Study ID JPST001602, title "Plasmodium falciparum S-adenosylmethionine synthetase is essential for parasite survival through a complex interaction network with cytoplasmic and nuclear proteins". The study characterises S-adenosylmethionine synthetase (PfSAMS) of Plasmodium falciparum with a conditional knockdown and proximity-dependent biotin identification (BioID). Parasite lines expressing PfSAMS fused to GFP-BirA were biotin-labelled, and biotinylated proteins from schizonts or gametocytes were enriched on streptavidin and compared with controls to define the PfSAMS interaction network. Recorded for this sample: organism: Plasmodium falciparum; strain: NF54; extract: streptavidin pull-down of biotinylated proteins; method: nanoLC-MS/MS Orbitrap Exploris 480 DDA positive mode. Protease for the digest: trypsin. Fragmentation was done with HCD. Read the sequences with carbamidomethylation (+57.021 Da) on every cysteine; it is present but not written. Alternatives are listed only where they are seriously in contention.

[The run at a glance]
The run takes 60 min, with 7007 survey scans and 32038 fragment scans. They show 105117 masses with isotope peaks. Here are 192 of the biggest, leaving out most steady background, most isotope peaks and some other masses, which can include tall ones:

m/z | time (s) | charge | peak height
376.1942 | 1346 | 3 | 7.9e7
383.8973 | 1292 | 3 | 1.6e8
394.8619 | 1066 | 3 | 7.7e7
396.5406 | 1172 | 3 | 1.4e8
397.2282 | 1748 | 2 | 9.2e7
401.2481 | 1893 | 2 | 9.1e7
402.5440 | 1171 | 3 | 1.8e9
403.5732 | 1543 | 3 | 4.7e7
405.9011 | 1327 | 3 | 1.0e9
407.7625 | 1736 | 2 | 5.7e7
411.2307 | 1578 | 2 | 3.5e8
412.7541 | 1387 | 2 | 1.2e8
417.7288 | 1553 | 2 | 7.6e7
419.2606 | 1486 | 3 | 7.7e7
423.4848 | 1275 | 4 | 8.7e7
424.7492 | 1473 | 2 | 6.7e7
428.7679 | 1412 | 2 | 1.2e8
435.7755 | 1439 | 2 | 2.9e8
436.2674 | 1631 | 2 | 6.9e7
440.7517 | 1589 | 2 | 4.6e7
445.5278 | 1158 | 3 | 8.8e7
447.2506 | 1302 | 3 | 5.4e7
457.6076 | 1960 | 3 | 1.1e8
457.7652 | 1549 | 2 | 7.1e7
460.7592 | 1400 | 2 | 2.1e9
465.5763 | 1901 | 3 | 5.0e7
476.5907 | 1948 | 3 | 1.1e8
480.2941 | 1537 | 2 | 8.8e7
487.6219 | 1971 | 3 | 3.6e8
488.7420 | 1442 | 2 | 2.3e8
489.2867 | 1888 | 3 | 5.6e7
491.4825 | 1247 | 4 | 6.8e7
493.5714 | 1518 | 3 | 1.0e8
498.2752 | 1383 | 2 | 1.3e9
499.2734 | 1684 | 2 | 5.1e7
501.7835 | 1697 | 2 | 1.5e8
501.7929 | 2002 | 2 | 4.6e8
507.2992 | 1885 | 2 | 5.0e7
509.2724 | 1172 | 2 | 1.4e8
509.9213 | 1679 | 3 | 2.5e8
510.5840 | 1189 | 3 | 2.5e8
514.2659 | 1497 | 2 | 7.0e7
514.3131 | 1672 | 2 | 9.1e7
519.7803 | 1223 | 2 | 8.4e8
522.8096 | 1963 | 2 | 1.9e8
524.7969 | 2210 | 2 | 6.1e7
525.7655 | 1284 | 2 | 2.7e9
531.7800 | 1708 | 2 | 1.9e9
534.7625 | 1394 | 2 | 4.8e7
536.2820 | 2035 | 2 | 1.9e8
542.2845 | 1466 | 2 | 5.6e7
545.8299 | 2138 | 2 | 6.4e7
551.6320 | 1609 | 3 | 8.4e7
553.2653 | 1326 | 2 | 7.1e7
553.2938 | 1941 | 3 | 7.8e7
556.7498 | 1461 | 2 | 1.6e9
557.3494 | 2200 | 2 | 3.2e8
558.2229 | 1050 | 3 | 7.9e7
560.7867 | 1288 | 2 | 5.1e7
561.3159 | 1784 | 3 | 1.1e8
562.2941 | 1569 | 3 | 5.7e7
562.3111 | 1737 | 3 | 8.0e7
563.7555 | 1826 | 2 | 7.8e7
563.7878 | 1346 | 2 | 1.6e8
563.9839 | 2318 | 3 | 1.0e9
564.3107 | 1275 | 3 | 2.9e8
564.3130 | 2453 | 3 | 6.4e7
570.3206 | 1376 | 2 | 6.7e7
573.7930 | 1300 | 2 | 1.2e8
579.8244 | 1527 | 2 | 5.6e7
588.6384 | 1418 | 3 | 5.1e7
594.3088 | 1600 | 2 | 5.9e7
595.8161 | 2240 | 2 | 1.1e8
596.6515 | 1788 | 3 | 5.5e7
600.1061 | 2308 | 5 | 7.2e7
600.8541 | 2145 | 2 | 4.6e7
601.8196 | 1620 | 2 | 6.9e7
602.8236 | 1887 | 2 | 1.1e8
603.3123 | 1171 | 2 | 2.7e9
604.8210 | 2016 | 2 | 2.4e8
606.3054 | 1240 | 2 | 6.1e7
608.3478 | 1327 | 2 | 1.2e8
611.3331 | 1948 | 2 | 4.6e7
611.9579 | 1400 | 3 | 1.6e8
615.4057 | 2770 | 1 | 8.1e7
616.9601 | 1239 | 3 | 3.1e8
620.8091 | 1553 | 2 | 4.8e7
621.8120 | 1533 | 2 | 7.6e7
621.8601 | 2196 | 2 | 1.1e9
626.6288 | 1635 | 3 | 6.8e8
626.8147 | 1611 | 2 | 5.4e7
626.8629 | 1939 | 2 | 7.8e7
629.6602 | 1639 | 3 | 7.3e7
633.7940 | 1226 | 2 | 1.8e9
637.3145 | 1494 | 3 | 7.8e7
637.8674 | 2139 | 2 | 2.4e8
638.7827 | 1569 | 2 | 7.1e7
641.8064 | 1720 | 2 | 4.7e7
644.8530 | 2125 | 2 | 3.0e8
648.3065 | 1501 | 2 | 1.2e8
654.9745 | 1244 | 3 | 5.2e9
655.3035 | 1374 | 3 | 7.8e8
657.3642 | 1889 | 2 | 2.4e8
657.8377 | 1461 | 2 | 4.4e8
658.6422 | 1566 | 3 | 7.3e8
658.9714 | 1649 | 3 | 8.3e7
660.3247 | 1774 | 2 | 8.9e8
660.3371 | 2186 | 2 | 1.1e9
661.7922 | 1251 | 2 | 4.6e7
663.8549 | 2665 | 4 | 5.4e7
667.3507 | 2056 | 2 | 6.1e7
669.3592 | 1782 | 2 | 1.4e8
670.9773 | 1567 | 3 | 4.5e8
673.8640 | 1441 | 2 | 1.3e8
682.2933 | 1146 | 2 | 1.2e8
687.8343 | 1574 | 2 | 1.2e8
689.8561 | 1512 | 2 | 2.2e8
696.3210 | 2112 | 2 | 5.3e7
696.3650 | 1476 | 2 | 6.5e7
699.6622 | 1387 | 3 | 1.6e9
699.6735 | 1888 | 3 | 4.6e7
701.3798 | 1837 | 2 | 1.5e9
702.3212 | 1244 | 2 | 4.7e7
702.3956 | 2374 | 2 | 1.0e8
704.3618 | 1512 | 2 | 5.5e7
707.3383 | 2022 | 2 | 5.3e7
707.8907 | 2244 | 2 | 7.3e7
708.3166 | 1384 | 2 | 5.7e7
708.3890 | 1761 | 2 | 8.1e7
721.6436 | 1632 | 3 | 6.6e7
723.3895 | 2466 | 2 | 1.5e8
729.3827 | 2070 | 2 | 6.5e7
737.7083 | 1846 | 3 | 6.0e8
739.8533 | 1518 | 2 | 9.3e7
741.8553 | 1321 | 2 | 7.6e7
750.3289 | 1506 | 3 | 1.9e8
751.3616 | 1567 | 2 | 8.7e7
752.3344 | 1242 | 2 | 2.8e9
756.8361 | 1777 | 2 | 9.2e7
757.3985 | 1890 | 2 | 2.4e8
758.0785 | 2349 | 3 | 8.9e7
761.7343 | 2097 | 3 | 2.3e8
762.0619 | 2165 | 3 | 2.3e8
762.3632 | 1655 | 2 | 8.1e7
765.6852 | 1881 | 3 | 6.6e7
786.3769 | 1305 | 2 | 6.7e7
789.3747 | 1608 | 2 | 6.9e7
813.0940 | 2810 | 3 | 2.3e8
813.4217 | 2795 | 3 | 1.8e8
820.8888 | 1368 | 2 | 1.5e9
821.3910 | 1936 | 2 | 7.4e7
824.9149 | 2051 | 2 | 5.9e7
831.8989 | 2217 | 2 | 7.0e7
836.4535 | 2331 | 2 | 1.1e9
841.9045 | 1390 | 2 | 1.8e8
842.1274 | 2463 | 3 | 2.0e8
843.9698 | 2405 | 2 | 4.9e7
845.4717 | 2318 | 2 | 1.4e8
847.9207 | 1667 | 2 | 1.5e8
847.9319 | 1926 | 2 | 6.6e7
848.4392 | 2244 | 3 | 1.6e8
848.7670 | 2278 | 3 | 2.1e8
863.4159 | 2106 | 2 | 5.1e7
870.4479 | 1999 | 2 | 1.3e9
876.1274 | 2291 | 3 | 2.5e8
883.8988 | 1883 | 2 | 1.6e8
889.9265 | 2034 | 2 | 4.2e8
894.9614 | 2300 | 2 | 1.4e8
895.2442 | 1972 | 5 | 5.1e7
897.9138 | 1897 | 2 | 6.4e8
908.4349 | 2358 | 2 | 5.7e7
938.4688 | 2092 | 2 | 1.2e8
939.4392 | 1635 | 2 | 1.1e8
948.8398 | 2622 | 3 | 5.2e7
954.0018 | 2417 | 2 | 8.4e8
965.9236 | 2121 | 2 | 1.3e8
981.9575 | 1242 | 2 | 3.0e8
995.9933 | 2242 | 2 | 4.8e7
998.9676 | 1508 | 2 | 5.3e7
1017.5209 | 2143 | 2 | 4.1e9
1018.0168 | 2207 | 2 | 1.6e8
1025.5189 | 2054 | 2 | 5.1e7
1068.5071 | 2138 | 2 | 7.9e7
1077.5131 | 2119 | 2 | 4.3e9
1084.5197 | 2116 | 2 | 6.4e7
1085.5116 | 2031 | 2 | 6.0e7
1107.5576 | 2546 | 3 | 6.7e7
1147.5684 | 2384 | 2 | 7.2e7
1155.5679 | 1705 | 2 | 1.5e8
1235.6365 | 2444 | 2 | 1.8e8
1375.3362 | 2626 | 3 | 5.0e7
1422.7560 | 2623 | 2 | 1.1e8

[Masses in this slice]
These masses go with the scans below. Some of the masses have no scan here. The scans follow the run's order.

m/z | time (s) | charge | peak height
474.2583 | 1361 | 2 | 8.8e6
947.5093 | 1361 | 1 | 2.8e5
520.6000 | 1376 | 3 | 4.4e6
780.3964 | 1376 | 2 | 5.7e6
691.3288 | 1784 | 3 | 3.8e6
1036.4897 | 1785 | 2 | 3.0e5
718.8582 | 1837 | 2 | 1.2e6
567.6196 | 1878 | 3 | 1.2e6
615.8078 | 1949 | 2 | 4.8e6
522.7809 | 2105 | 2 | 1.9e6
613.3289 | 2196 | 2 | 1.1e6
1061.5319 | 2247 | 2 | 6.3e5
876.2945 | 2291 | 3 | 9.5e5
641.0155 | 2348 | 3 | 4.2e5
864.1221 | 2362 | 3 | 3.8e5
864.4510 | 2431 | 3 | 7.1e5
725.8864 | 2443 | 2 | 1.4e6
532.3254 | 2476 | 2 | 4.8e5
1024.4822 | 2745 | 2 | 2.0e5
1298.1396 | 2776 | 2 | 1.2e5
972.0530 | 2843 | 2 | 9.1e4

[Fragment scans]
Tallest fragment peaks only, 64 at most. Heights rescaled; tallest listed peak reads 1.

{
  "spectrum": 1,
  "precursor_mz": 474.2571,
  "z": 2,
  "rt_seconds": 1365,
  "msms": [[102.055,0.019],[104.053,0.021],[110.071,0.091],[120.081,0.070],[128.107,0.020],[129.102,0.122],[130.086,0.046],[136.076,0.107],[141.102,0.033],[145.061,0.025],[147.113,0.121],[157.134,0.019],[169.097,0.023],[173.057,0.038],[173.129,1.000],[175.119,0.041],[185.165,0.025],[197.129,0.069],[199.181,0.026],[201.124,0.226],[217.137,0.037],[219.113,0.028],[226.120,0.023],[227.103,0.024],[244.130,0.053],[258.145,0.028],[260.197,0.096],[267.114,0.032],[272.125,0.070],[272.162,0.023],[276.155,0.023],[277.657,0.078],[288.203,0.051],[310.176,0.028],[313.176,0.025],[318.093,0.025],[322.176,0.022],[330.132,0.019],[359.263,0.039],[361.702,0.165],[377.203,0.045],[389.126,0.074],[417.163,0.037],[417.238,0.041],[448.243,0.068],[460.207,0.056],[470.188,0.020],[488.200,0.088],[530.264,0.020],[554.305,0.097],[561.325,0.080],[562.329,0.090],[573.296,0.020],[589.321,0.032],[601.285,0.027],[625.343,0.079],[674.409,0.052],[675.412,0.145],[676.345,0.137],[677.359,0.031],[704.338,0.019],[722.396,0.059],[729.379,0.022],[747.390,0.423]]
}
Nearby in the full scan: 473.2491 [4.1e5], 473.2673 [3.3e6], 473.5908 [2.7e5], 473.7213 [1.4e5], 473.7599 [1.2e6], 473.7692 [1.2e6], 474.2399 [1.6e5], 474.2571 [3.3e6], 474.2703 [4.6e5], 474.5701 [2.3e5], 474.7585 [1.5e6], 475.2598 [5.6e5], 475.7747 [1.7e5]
Putative peptide: SLASDDVLK (near certain)
Interpreted peaks: 147.113 [y1] | 260.197 [y2] | 359.263 [y3] | 589.321 [y5] | 676.345 [y6] | 747.390 [y7] | 201.124 [b2] | 272.162 [b3] | 129.102 [y1-H2O] | 130.086 [y1-NH3] | 729.379 [y7-H2O] | 173.129 [a2] | 318.093 [int(SDD)] | 330.132 [int(DDV)] | 417.163 [int(SDDV)]

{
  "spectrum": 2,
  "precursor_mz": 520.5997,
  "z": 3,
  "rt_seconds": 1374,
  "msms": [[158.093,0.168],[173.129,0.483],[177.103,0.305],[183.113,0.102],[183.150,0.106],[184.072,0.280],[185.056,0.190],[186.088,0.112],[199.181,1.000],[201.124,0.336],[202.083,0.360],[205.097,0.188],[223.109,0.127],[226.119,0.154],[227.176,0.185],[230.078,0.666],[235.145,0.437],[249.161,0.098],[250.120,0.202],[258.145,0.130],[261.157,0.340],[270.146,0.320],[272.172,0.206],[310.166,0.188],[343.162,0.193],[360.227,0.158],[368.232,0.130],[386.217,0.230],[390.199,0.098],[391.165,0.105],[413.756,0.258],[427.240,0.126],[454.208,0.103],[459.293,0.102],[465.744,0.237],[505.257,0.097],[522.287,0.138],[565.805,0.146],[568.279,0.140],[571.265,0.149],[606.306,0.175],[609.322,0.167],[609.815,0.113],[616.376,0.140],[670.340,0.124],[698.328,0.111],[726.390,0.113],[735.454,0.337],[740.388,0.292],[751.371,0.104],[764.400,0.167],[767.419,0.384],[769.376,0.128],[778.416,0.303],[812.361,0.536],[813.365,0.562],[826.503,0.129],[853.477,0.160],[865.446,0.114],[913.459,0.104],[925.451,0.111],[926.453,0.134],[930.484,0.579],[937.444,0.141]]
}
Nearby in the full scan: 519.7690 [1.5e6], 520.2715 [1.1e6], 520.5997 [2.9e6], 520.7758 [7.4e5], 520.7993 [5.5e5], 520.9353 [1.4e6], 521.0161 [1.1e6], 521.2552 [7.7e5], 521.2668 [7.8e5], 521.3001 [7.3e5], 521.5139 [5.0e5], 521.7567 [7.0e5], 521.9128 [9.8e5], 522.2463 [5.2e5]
Putative peptide: NDLSSIYGNHVVNK (near certain)
Interpreted peaks: 261.157 [y2] | 360.227 [y3] | 459.293 [y4] | 767.419 [y7] | 930.484 [y8] | 465.744 [y8^2] | 522.287 [y9^2] | 565.805 [y10^2] | 609.322 [y11^2] | 230.078 [b2] | 343.162 [b3] | 913.459 [y8-NH3] | 202.083 [a2]

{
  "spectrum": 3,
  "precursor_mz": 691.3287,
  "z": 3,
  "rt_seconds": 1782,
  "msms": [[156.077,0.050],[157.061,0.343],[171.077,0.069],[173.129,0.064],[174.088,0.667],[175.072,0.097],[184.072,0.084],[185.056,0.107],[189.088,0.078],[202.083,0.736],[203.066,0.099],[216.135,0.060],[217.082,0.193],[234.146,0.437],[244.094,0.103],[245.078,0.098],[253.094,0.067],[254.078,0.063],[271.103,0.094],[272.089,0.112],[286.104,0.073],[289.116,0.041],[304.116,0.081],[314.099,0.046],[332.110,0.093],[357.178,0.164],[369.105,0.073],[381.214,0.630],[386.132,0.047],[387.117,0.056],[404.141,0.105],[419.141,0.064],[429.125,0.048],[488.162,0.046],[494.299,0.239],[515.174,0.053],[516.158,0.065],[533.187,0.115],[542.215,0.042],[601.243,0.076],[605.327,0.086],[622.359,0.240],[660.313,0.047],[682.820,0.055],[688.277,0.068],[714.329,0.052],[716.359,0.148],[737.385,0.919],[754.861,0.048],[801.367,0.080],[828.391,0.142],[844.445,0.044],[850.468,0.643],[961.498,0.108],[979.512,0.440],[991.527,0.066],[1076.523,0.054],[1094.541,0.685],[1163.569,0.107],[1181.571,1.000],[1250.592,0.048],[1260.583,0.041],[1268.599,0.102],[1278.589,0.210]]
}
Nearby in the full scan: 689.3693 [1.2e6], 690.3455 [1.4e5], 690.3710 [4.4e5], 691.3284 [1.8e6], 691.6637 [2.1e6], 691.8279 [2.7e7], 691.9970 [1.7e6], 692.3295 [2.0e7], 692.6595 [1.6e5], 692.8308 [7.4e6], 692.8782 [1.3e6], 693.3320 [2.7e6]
Putative peptide: TDSLFECEVFKPEQTNK (very likely)
Interpreted peaks: 716.359 [y6] | 844.445 [y7] | 991.527 [y8] | 754.861 [y12^2] | 828.391 [y13^2] | 217.082 [b2] | 304.116 [b3] | 286.104 [b3-H2O] | 189.088 [a2]
Likely also present: NSSDEIDQIFSK [z=2] - 202.083 [b2] | 234.146 [y2] | 289.116 [b3] | 381.214 [y3] | 404.141 [b4] | 494.299 [y4] | 533.187 [b5] | 622.359 [y5] | 737.385 [y6] | 850.468 [y7] | 979.512 [y8] | 1094.541 [y9] | 1181.571 [y10] | 1268.599 [y11]

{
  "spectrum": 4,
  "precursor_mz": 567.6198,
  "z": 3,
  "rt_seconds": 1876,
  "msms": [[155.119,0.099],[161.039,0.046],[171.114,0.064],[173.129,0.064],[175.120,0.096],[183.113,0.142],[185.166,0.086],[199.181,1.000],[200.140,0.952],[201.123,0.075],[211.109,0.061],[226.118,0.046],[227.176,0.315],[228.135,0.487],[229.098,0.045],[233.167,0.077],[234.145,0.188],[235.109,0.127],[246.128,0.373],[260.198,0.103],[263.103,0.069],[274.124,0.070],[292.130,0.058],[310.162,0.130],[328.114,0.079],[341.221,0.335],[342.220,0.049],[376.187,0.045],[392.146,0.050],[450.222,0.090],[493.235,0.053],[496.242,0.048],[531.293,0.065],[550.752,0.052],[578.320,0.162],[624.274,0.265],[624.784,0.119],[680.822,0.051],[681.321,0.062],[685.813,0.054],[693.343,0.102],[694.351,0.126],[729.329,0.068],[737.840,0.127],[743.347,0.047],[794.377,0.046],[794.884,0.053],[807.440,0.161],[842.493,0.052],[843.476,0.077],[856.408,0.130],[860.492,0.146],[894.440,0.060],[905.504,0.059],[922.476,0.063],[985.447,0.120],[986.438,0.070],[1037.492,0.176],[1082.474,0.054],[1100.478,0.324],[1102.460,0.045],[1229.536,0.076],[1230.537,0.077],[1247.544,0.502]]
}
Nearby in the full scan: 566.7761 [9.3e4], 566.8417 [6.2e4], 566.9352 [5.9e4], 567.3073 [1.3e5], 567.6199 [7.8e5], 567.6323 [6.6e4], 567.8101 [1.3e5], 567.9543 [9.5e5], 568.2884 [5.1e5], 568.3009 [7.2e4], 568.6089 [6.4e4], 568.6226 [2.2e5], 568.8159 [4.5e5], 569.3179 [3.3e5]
Putative peptide: IINIFDEYDKSESK (near certain)
Interpreted peaks: 234.145 [y2] | 450.222 [y4] | 578.320 [y5] | 693.343 [y6] | 856.408 [y7] | 985.447 [y8] | 493.235 [y8^2] | 1100.478 [y9] | 1247.544 [y10] | 624.274 [y10^2] | 680.822 [y11^2] | 737.840 [y12^2] | 794.377 [y13^2] | 227.176 [b2] | 341.221 [b3] | 1082.474 [y9-H2O] | 1229.536 [y10-H2O] | 1230.537 [y10-NH3] | 729.329 [y12-NH3^2] | 199.181 [a2] | 200.140 [int(IN-CO)] | 228.135 [int(IN)] | 235.109 [int(FD-CO)] | 263.103 [int(FD)] | 376.187 [int(IFD)] | 392.146 [int(FDE)] | 681.321 [y11^2 iso1] | 794.884 [y13^2 iso1]

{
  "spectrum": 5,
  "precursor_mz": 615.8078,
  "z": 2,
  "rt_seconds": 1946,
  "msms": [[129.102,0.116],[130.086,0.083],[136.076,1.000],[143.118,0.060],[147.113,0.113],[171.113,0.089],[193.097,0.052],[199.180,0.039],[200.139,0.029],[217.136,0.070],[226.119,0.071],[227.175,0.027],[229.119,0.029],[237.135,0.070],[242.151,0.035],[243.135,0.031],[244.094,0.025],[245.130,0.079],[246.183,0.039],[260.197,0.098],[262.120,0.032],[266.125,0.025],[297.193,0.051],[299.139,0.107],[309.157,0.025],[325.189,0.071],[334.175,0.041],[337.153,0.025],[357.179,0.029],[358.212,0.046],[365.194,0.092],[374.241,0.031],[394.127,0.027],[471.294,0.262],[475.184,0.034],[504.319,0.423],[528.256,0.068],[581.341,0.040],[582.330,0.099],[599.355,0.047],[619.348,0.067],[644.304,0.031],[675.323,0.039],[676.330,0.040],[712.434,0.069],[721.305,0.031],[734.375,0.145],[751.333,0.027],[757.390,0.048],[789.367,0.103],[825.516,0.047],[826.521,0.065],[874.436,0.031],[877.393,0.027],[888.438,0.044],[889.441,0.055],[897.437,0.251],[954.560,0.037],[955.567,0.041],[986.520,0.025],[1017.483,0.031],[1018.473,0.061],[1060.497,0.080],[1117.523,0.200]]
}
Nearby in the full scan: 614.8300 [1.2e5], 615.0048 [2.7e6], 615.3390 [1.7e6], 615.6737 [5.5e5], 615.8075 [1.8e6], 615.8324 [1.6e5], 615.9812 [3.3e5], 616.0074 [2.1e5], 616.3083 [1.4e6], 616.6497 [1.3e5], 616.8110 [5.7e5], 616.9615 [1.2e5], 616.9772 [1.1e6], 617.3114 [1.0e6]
Putative peptide: LGYYDDPFLK (near certain)
Interpreted peaks: 147.113 [y1] | 260.197 [y2] | 504.319 [y4] | 619.348 [y5] | 734.375 [y6] | 897.437 [y7] | 1060.497 [y8] | 1117.523 [y9] | 171.113 [b2] | 334.175 [b3] | 129.102 [y1-H2O] | 130.086 [y1-NH3] | 143.118 [a2] | 217.136 [int(PF-CO)] | 245.130 [int(PF)] | 358.212 [int(PFL)] | 394.127 [int(YDD)] | 475.184 [int(DDPF)] | 136.076 [imm(Y)]
Likely also present: VHQYFNVELIQPGAVK [z=3] - 237.135 [b2] | 246.183 [y2] | 365.194 [b3] | 374.241 [y4] | 471.294 [y5] | 528.256 [b4] | 599.355 [y6] | 675.323 [b5] | 712.434 [y7] | 789.367 [b6] | 825.516 [y8] | 888.438 [b7] | 954.560 [y9] | 1017.483 [b8]

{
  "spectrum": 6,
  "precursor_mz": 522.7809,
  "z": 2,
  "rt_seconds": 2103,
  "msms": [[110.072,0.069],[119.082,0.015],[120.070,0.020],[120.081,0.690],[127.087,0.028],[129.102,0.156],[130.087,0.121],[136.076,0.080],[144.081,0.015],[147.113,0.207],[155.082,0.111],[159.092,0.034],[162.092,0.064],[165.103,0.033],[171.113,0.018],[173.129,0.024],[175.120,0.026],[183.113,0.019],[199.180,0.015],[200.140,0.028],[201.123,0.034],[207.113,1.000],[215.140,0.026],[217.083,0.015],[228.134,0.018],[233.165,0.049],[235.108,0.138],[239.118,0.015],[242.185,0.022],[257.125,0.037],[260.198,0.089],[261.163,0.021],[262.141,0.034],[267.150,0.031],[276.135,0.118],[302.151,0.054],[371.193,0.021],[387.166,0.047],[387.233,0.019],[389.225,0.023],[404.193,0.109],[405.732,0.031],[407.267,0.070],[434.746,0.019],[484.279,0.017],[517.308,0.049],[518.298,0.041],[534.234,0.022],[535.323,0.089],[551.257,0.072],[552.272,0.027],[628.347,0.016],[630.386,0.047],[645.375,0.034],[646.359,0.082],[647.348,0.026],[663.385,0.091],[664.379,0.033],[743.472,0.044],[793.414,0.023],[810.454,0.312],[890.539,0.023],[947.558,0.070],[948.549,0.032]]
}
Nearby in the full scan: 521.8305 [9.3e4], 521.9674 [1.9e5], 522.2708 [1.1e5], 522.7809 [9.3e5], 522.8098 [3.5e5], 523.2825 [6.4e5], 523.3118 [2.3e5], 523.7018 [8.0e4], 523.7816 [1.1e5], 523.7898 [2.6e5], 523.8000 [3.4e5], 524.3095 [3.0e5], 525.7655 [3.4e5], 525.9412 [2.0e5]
Putative peptide: SFFQQFIK (near certain)
Interpreted peaks: 147.113 [y1] | 260.198 [y2] | 407.267 [y3] | 535.323 [y4] | 663.385 [y5] | 810.454 [y6] | 405.732 [y6^2] | 235.108 [b2] | 129.102 [y1-H2O] | 130.087 [y1-NH3] | 242.185 [y2-H2O] | 518.298 [y4-NH3] | 646.359 [y5-NH3] | 207.113 [a2] | 233.165 [int(FI-CO)] | 257.125 [int(QQ)] | 261.163 [int(FI)] | 276.135 [int(FQ)] | 404.193 [int(FQQ)] | 120.081 [imm(F)]

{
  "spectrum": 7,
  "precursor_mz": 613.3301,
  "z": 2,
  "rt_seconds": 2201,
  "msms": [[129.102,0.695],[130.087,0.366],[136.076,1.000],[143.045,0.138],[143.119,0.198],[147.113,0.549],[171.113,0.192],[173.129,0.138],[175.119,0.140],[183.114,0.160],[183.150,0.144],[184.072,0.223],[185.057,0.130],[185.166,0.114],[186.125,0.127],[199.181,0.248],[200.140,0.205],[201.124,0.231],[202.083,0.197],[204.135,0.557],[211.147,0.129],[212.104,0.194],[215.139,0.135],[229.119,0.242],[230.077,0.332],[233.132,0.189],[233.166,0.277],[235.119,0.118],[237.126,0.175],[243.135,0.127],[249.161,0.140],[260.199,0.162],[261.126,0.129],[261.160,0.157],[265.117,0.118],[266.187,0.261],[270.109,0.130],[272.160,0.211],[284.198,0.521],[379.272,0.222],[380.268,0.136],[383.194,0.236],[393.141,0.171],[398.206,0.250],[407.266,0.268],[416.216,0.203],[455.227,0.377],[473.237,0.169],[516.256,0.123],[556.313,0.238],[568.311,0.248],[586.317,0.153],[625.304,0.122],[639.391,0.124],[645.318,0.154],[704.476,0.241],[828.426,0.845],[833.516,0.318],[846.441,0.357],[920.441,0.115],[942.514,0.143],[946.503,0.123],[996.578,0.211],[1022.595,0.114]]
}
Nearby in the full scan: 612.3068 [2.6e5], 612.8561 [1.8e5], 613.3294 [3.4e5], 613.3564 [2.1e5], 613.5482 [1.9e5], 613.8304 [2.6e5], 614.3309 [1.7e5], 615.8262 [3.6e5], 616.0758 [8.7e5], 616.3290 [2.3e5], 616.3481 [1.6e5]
Putative peptide: NDYELAIFIK (near certain)
Interpreted peaks: 147.113 [y1] | 260.199 [y2] | 407.266 [y3] | 704.476 [y6] | 833.516 [y7] | 996.578 [y8] | 556.313 [y9^2] | 230.077 [b2] | 393.141 [b3] | 129.102 [y1-H2O] | 130.087 [y1-NH3] | 202.083 [a2] | 136.076 [imm(Y)]

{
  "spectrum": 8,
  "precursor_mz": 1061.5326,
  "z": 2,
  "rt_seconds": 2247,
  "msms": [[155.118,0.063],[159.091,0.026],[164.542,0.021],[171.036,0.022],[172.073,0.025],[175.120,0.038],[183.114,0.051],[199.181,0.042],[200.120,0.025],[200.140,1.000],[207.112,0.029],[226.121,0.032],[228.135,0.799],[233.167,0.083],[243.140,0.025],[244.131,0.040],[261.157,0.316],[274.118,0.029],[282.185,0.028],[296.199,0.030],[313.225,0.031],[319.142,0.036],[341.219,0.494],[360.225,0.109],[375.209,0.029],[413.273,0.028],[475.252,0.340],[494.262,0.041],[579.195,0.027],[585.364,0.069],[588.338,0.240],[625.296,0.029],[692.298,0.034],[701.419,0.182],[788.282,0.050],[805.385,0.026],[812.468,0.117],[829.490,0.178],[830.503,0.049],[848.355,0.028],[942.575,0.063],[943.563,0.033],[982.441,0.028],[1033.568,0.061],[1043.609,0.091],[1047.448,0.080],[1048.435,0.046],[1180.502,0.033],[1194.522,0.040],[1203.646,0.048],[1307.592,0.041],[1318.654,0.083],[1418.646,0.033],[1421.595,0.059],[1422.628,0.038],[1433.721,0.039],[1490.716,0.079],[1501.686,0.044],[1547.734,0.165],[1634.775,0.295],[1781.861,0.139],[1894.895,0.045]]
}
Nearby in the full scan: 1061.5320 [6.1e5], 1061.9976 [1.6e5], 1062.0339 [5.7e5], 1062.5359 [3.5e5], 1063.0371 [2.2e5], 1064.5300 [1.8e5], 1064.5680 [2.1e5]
Putative peptide: NILFSGGDDCTIQIIDVNK (near certain)
Interpreted peaks: 261.157 [y2] | 360.225 [y3] | 475.252 [y4] | 588.338 [y5] | 701.419 [y6] | 829.490 [y7] | 942.575 [y8] | 1043.609 [y9] | 1203.646 [y10] | 1318.654 [y11] | 1433.721 [y12] | 1490.716 [y13] | 1547.734 [y14] | 1634.775 [y15] | 1781.861 [y16] | 1894.895 [y17] | 228.135 [b2] | 341.219 [b3] | 1180.502 [b11] | 244.131 [y2-NH3] | 200.140 [a2] | 313.225 [a3]

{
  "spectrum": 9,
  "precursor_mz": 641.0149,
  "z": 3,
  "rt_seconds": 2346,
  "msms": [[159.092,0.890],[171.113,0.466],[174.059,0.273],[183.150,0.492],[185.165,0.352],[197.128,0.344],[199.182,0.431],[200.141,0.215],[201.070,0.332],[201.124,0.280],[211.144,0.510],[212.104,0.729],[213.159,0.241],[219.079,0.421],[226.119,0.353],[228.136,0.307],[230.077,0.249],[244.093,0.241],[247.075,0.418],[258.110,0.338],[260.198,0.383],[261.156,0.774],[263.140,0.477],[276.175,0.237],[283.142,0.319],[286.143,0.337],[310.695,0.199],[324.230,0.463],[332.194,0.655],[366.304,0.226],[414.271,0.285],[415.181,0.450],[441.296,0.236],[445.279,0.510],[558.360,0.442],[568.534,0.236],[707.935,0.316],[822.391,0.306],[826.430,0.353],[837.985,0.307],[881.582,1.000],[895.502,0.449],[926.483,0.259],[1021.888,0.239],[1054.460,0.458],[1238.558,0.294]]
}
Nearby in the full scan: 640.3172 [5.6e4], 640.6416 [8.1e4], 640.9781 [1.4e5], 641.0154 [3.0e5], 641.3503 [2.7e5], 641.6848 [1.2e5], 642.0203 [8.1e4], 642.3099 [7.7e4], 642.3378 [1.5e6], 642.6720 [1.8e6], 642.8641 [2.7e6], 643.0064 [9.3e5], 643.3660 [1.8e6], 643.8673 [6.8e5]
Putative peptide: MDNEQFFKPIIILANK (very likely)
Interpreted peaks: 261.156 [y2] | 332.194 [y3] | 445.279 [y4] | 558.360 [y5] | 881.582 [y8] | 441.296 [y8^2] | 837.985 [y14^2] | 895.502 [y15^2] | 247.075 [b2] | 707.935 [y12-NH3^2] | 219.079 [a2] | 324.230 [int(PII)]

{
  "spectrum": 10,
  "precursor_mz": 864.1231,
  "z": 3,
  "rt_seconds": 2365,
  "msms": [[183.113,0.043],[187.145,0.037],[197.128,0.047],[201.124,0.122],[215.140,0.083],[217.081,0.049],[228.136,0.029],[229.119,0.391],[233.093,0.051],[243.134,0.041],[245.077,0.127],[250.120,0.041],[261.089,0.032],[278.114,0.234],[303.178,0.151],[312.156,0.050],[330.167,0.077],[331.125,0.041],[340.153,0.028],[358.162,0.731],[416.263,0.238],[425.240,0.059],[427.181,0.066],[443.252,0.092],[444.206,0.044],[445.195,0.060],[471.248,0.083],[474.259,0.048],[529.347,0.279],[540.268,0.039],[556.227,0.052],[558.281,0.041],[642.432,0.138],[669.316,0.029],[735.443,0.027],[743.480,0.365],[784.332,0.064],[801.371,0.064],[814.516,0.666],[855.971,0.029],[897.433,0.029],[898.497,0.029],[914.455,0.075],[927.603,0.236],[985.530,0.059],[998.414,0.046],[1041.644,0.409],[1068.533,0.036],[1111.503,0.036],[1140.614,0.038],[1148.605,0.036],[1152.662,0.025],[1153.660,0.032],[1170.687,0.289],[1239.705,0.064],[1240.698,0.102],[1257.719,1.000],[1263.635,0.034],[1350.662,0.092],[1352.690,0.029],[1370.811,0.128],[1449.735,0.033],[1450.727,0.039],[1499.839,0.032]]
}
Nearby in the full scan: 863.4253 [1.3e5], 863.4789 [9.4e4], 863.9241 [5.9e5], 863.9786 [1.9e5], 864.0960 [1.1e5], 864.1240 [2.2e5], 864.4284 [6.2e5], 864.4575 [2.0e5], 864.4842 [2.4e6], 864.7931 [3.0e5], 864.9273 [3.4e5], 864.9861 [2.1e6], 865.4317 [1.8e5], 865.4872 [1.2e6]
Putative peptide: KLNGTLDQNVGILILYDDMPETK (toss-up)
Interpreted peaks: 474.259 [y4] | 998.414 [y8] | 1111.503 [y9] | 1450.727 [y12] | 1140.614 [b11] | 229.119 [y4-NH3^2]
Likely also present: YNVSDYSYFTNLLK [z=2] - 278.114 [b2] | 735.443 [y6] | 1148.605 [y9] | 1263.635 [y10] | 1350.662 [y11] | 1449.735 [y12]

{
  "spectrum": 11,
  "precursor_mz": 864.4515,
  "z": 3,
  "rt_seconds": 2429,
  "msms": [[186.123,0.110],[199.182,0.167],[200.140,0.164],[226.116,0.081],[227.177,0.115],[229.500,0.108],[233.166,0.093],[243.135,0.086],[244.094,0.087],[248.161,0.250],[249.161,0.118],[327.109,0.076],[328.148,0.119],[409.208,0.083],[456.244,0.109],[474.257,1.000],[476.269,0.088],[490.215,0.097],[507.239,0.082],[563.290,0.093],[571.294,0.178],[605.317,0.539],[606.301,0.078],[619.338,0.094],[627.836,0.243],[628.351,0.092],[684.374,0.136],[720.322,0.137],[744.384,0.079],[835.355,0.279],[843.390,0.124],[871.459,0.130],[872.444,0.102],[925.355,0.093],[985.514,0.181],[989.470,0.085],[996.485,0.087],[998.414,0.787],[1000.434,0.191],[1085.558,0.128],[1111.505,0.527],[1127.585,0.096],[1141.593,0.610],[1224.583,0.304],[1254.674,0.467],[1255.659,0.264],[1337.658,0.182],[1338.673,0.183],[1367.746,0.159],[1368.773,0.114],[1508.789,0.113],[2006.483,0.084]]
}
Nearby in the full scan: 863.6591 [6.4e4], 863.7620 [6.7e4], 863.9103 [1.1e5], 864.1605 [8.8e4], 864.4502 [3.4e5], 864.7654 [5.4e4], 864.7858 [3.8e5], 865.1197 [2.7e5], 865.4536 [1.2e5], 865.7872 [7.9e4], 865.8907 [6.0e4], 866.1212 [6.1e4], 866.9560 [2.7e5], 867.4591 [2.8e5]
Putative peptide: KLN(+0.98)GTLDQNVGILILYDDMPETK (very likely)
Interpreted peaks: 248.161 [y2] | 474.257 [y4] | 720.322 [y6] | 835.355 [y7] | 998.414 [y8] | 1111.505 [y9] | 1224.583 [y10] | 1337.658 [y11] | 871.459 [b8] | 985.514 [b9] | 1141.593 [b11] | 571.294 [b11^2] | 1254.674 [b12] | 627.836 [b12^2] | 1367.746 [b13] | 684.374 [b13^2] | 456.244 [y4-H2O] | 199.182 [int(IL-CO)] | 227.177 [int(IL)] | 244.094 [int(DQ)] | 328.148 [int(PET)]

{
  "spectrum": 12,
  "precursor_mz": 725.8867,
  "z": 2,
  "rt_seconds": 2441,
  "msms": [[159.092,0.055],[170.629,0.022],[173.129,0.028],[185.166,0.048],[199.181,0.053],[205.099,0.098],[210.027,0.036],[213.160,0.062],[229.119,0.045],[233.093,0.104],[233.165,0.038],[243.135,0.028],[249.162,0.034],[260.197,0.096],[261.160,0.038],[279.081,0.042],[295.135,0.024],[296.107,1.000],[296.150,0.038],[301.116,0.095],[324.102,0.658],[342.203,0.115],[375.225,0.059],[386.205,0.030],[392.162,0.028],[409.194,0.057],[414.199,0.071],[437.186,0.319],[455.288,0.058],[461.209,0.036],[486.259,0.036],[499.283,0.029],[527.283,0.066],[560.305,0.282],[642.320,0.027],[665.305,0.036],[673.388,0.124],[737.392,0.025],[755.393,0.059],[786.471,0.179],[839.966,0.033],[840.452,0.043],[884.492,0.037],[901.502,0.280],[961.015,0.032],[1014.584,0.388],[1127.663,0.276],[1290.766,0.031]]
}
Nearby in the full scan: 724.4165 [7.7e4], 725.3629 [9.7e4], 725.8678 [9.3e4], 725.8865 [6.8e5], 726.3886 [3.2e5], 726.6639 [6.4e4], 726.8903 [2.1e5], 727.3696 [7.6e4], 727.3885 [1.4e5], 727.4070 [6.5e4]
Putative peptide: CYILDLIGQDIK (near certain)
Interpreted peaks: 260.197 [y2] | 375.225 [y3] | 560.305 [y5] | 673.388 [y6] | 786.471 [y7] | 901.502 [y8] | 1014.584 [y9] | 1127.663 [y10] | 324.102 [b2] | 437.186 [b3] | 486.259 [y4-NH3] | 499.283 [y9-NH3^2] | 296.107 [a2] | 409.194 [a3] | 229.119 [int(LD)] | 301.116 [int(GQD)] | 342.203 [int(ILD)] | 414.199 [int(IGQD)] | 455.288 [int(ILDL)]

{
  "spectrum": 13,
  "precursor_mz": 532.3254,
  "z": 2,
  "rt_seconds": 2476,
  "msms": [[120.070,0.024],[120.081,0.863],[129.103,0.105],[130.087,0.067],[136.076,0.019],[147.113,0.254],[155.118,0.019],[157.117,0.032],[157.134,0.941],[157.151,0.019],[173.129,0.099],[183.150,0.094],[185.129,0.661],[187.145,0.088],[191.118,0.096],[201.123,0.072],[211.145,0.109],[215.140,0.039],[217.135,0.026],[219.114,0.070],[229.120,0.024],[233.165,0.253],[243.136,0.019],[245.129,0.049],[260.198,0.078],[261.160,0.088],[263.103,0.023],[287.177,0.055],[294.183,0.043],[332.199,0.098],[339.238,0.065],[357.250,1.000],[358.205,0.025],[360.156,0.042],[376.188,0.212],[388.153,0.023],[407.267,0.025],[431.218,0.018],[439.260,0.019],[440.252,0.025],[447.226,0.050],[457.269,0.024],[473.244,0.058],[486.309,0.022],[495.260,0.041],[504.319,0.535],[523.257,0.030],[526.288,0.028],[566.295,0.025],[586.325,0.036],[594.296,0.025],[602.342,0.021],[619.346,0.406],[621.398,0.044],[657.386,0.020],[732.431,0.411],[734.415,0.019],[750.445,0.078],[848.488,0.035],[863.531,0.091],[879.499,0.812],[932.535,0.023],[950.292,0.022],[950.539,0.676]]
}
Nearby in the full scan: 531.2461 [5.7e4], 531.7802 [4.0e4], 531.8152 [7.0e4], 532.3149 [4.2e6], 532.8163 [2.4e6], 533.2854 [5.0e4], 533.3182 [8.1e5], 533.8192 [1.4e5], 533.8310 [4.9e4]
Putative peptide: LSLETLLFK (near certain)
Interpreted peaks: 147.113 [y1] | 294.183 [y2] | 407.267 [y3] | 621.398 [y5] | 750.445 [y6] | 863.531 [y7] | 950.539 [y8] | 201.123 [b2] | 657.386 [b6] | 129.103 [y1-H2O] | 130.087 [y1-NH3] | 732.431 [y6-H2O] | 932.535 [y8-H2O] | 526.288 [b5-H2O] | 173.129 [a2] | 431.218 [int(SLET)] | 457.269 [int(LETL)] | 120.081 [imm(F)]

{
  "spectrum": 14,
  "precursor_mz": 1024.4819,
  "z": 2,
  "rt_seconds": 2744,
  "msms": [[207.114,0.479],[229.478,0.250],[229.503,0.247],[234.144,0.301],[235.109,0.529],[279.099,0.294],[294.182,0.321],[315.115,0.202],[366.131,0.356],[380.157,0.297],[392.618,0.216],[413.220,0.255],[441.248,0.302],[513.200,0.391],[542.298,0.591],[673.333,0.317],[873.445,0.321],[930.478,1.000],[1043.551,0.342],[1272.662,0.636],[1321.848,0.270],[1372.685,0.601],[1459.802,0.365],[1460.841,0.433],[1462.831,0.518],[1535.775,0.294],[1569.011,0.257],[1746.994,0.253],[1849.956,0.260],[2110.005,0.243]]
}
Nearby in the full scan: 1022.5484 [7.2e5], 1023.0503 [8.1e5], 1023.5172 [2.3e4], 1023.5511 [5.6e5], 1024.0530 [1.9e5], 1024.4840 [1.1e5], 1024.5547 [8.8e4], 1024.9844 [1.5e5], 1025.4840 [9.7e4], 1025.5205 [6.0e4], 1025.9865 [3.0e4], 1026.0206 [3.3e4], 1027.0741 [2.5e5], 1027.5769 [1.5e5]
Putative peptide: FSYDYTNNLGSLMTFFK (near certain)
Interpreted peaks: 294.182 [y2] | 441.248 [y3] | 542.298 [y4] | 673.333 [y5] | 873.445 [y7] | 930.478 [y8] | 1043.551 [y9] | 1372.685 [y12] | 1535.775 [y13] | 235.109 [b2] | 513.200 [b4] | 380.157 [b3-H2O] | 207.114 [a2] | 279.099 [int(YD)] | 366.131 [int(SYD)]

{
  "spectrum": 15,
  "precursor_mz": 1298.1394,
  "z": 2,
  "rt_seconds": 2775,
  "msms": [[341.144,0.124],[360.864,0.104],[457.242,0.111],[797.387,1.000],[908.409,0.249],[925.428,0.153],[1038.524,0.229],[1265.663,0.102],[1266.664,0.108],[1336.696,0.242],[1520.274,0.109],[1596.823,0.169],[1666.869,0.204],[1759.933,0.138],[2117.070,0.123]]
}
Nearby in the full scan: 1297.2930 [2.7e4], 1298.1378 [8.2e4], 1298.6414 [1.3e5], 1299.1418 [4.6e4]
Putative peptide: SIFMNNEYFIANIIQPNEYFK (very likely)
Interpreted peaks: 457.242 [y3] | 797.387 [y6] | 925.428 [y7] | 1038.524 [y8] | 1265.663 [y10] | 1336.696 [y11] | 1596.823 [y13] | 1759.933 [y14] | 2117.070 [y17] | 908.409 [y7-NH3] | 1266.664 [y10 iso1]

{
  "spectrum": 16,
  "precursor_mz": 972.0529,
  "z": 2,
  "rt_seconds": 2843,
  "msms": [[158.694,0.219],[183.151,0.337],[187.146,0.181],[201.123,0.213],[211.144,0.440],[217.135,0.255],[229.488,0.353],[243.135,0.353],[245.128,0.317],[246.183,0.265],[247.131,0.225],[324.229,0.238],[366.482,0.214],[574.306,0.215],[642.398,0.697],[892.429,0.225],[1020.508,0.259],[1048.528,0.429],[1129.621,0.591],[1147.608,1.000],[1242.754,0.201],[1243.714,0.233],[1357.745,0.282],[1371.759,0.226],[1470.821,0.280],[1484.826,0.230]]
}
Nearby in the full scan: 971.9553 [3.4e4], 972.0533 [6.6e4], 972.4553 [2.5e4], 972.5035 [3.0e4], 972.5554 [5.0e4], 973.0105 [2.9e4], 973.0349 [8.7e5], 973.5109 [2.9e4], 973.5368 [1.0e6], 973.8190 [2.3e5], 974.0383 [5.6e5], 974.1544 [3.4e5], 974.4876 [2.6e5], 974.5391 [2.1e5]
Putative peptide: LTPFLELTSGEIPLWVK (very likely)
Interpreted peaks: 246.183 [y2] | 642.398 [y5] | 1129.621 [y10] | 1371.759 [y12] | 1484.826 [y13] | 187.146 [a2] | 324.229 [int(IPL)]

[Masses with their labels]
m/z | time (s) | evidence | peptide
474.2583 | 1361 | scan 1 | SLASDDVLK
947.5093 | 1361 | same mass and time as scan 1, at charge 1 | SLASDDVLK
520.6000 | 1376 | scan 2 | NDLSSIYGNHVVNK
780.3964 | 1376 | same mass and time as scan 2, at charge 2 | NDLSSIYGNHVVNK
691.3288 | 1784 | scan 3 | TDSLFECEVFKPEQTNK
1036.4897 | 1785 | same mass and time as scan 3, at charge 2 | TDSLFECEVFKPEQTNK
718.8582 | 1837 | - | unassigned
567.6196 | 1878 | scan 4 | IINIFDEYDKSESK
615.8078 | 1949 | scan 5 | LGYYDDPFLK
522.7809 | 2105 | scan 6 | SFFQQFIK
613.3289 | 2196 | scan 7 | NDYELAIFIK
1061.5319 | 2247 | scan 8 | NILFSGGDDCTIQIIDVNK
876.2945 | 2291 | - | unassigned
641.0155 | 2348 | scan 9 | MDNEQFFKPIIILANK
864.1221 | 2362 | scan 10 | KLNGTLDQNVGILILYDDMPETK (uncertain)
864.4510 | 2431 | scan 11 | KLN(+0.98)GTLDQNVGILILYDDMPETK
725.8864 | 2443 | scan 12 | CYILDLIGQDIK
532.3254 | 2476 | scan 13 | LSLETLLFK
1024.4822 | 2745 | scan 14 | FSYDYTNNLGSLMTFFK
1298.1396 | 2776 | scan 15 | SIFMNNEYFIANIIQPNEYFK
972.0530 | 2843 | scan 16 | LTPFLELTSGEIPLWVK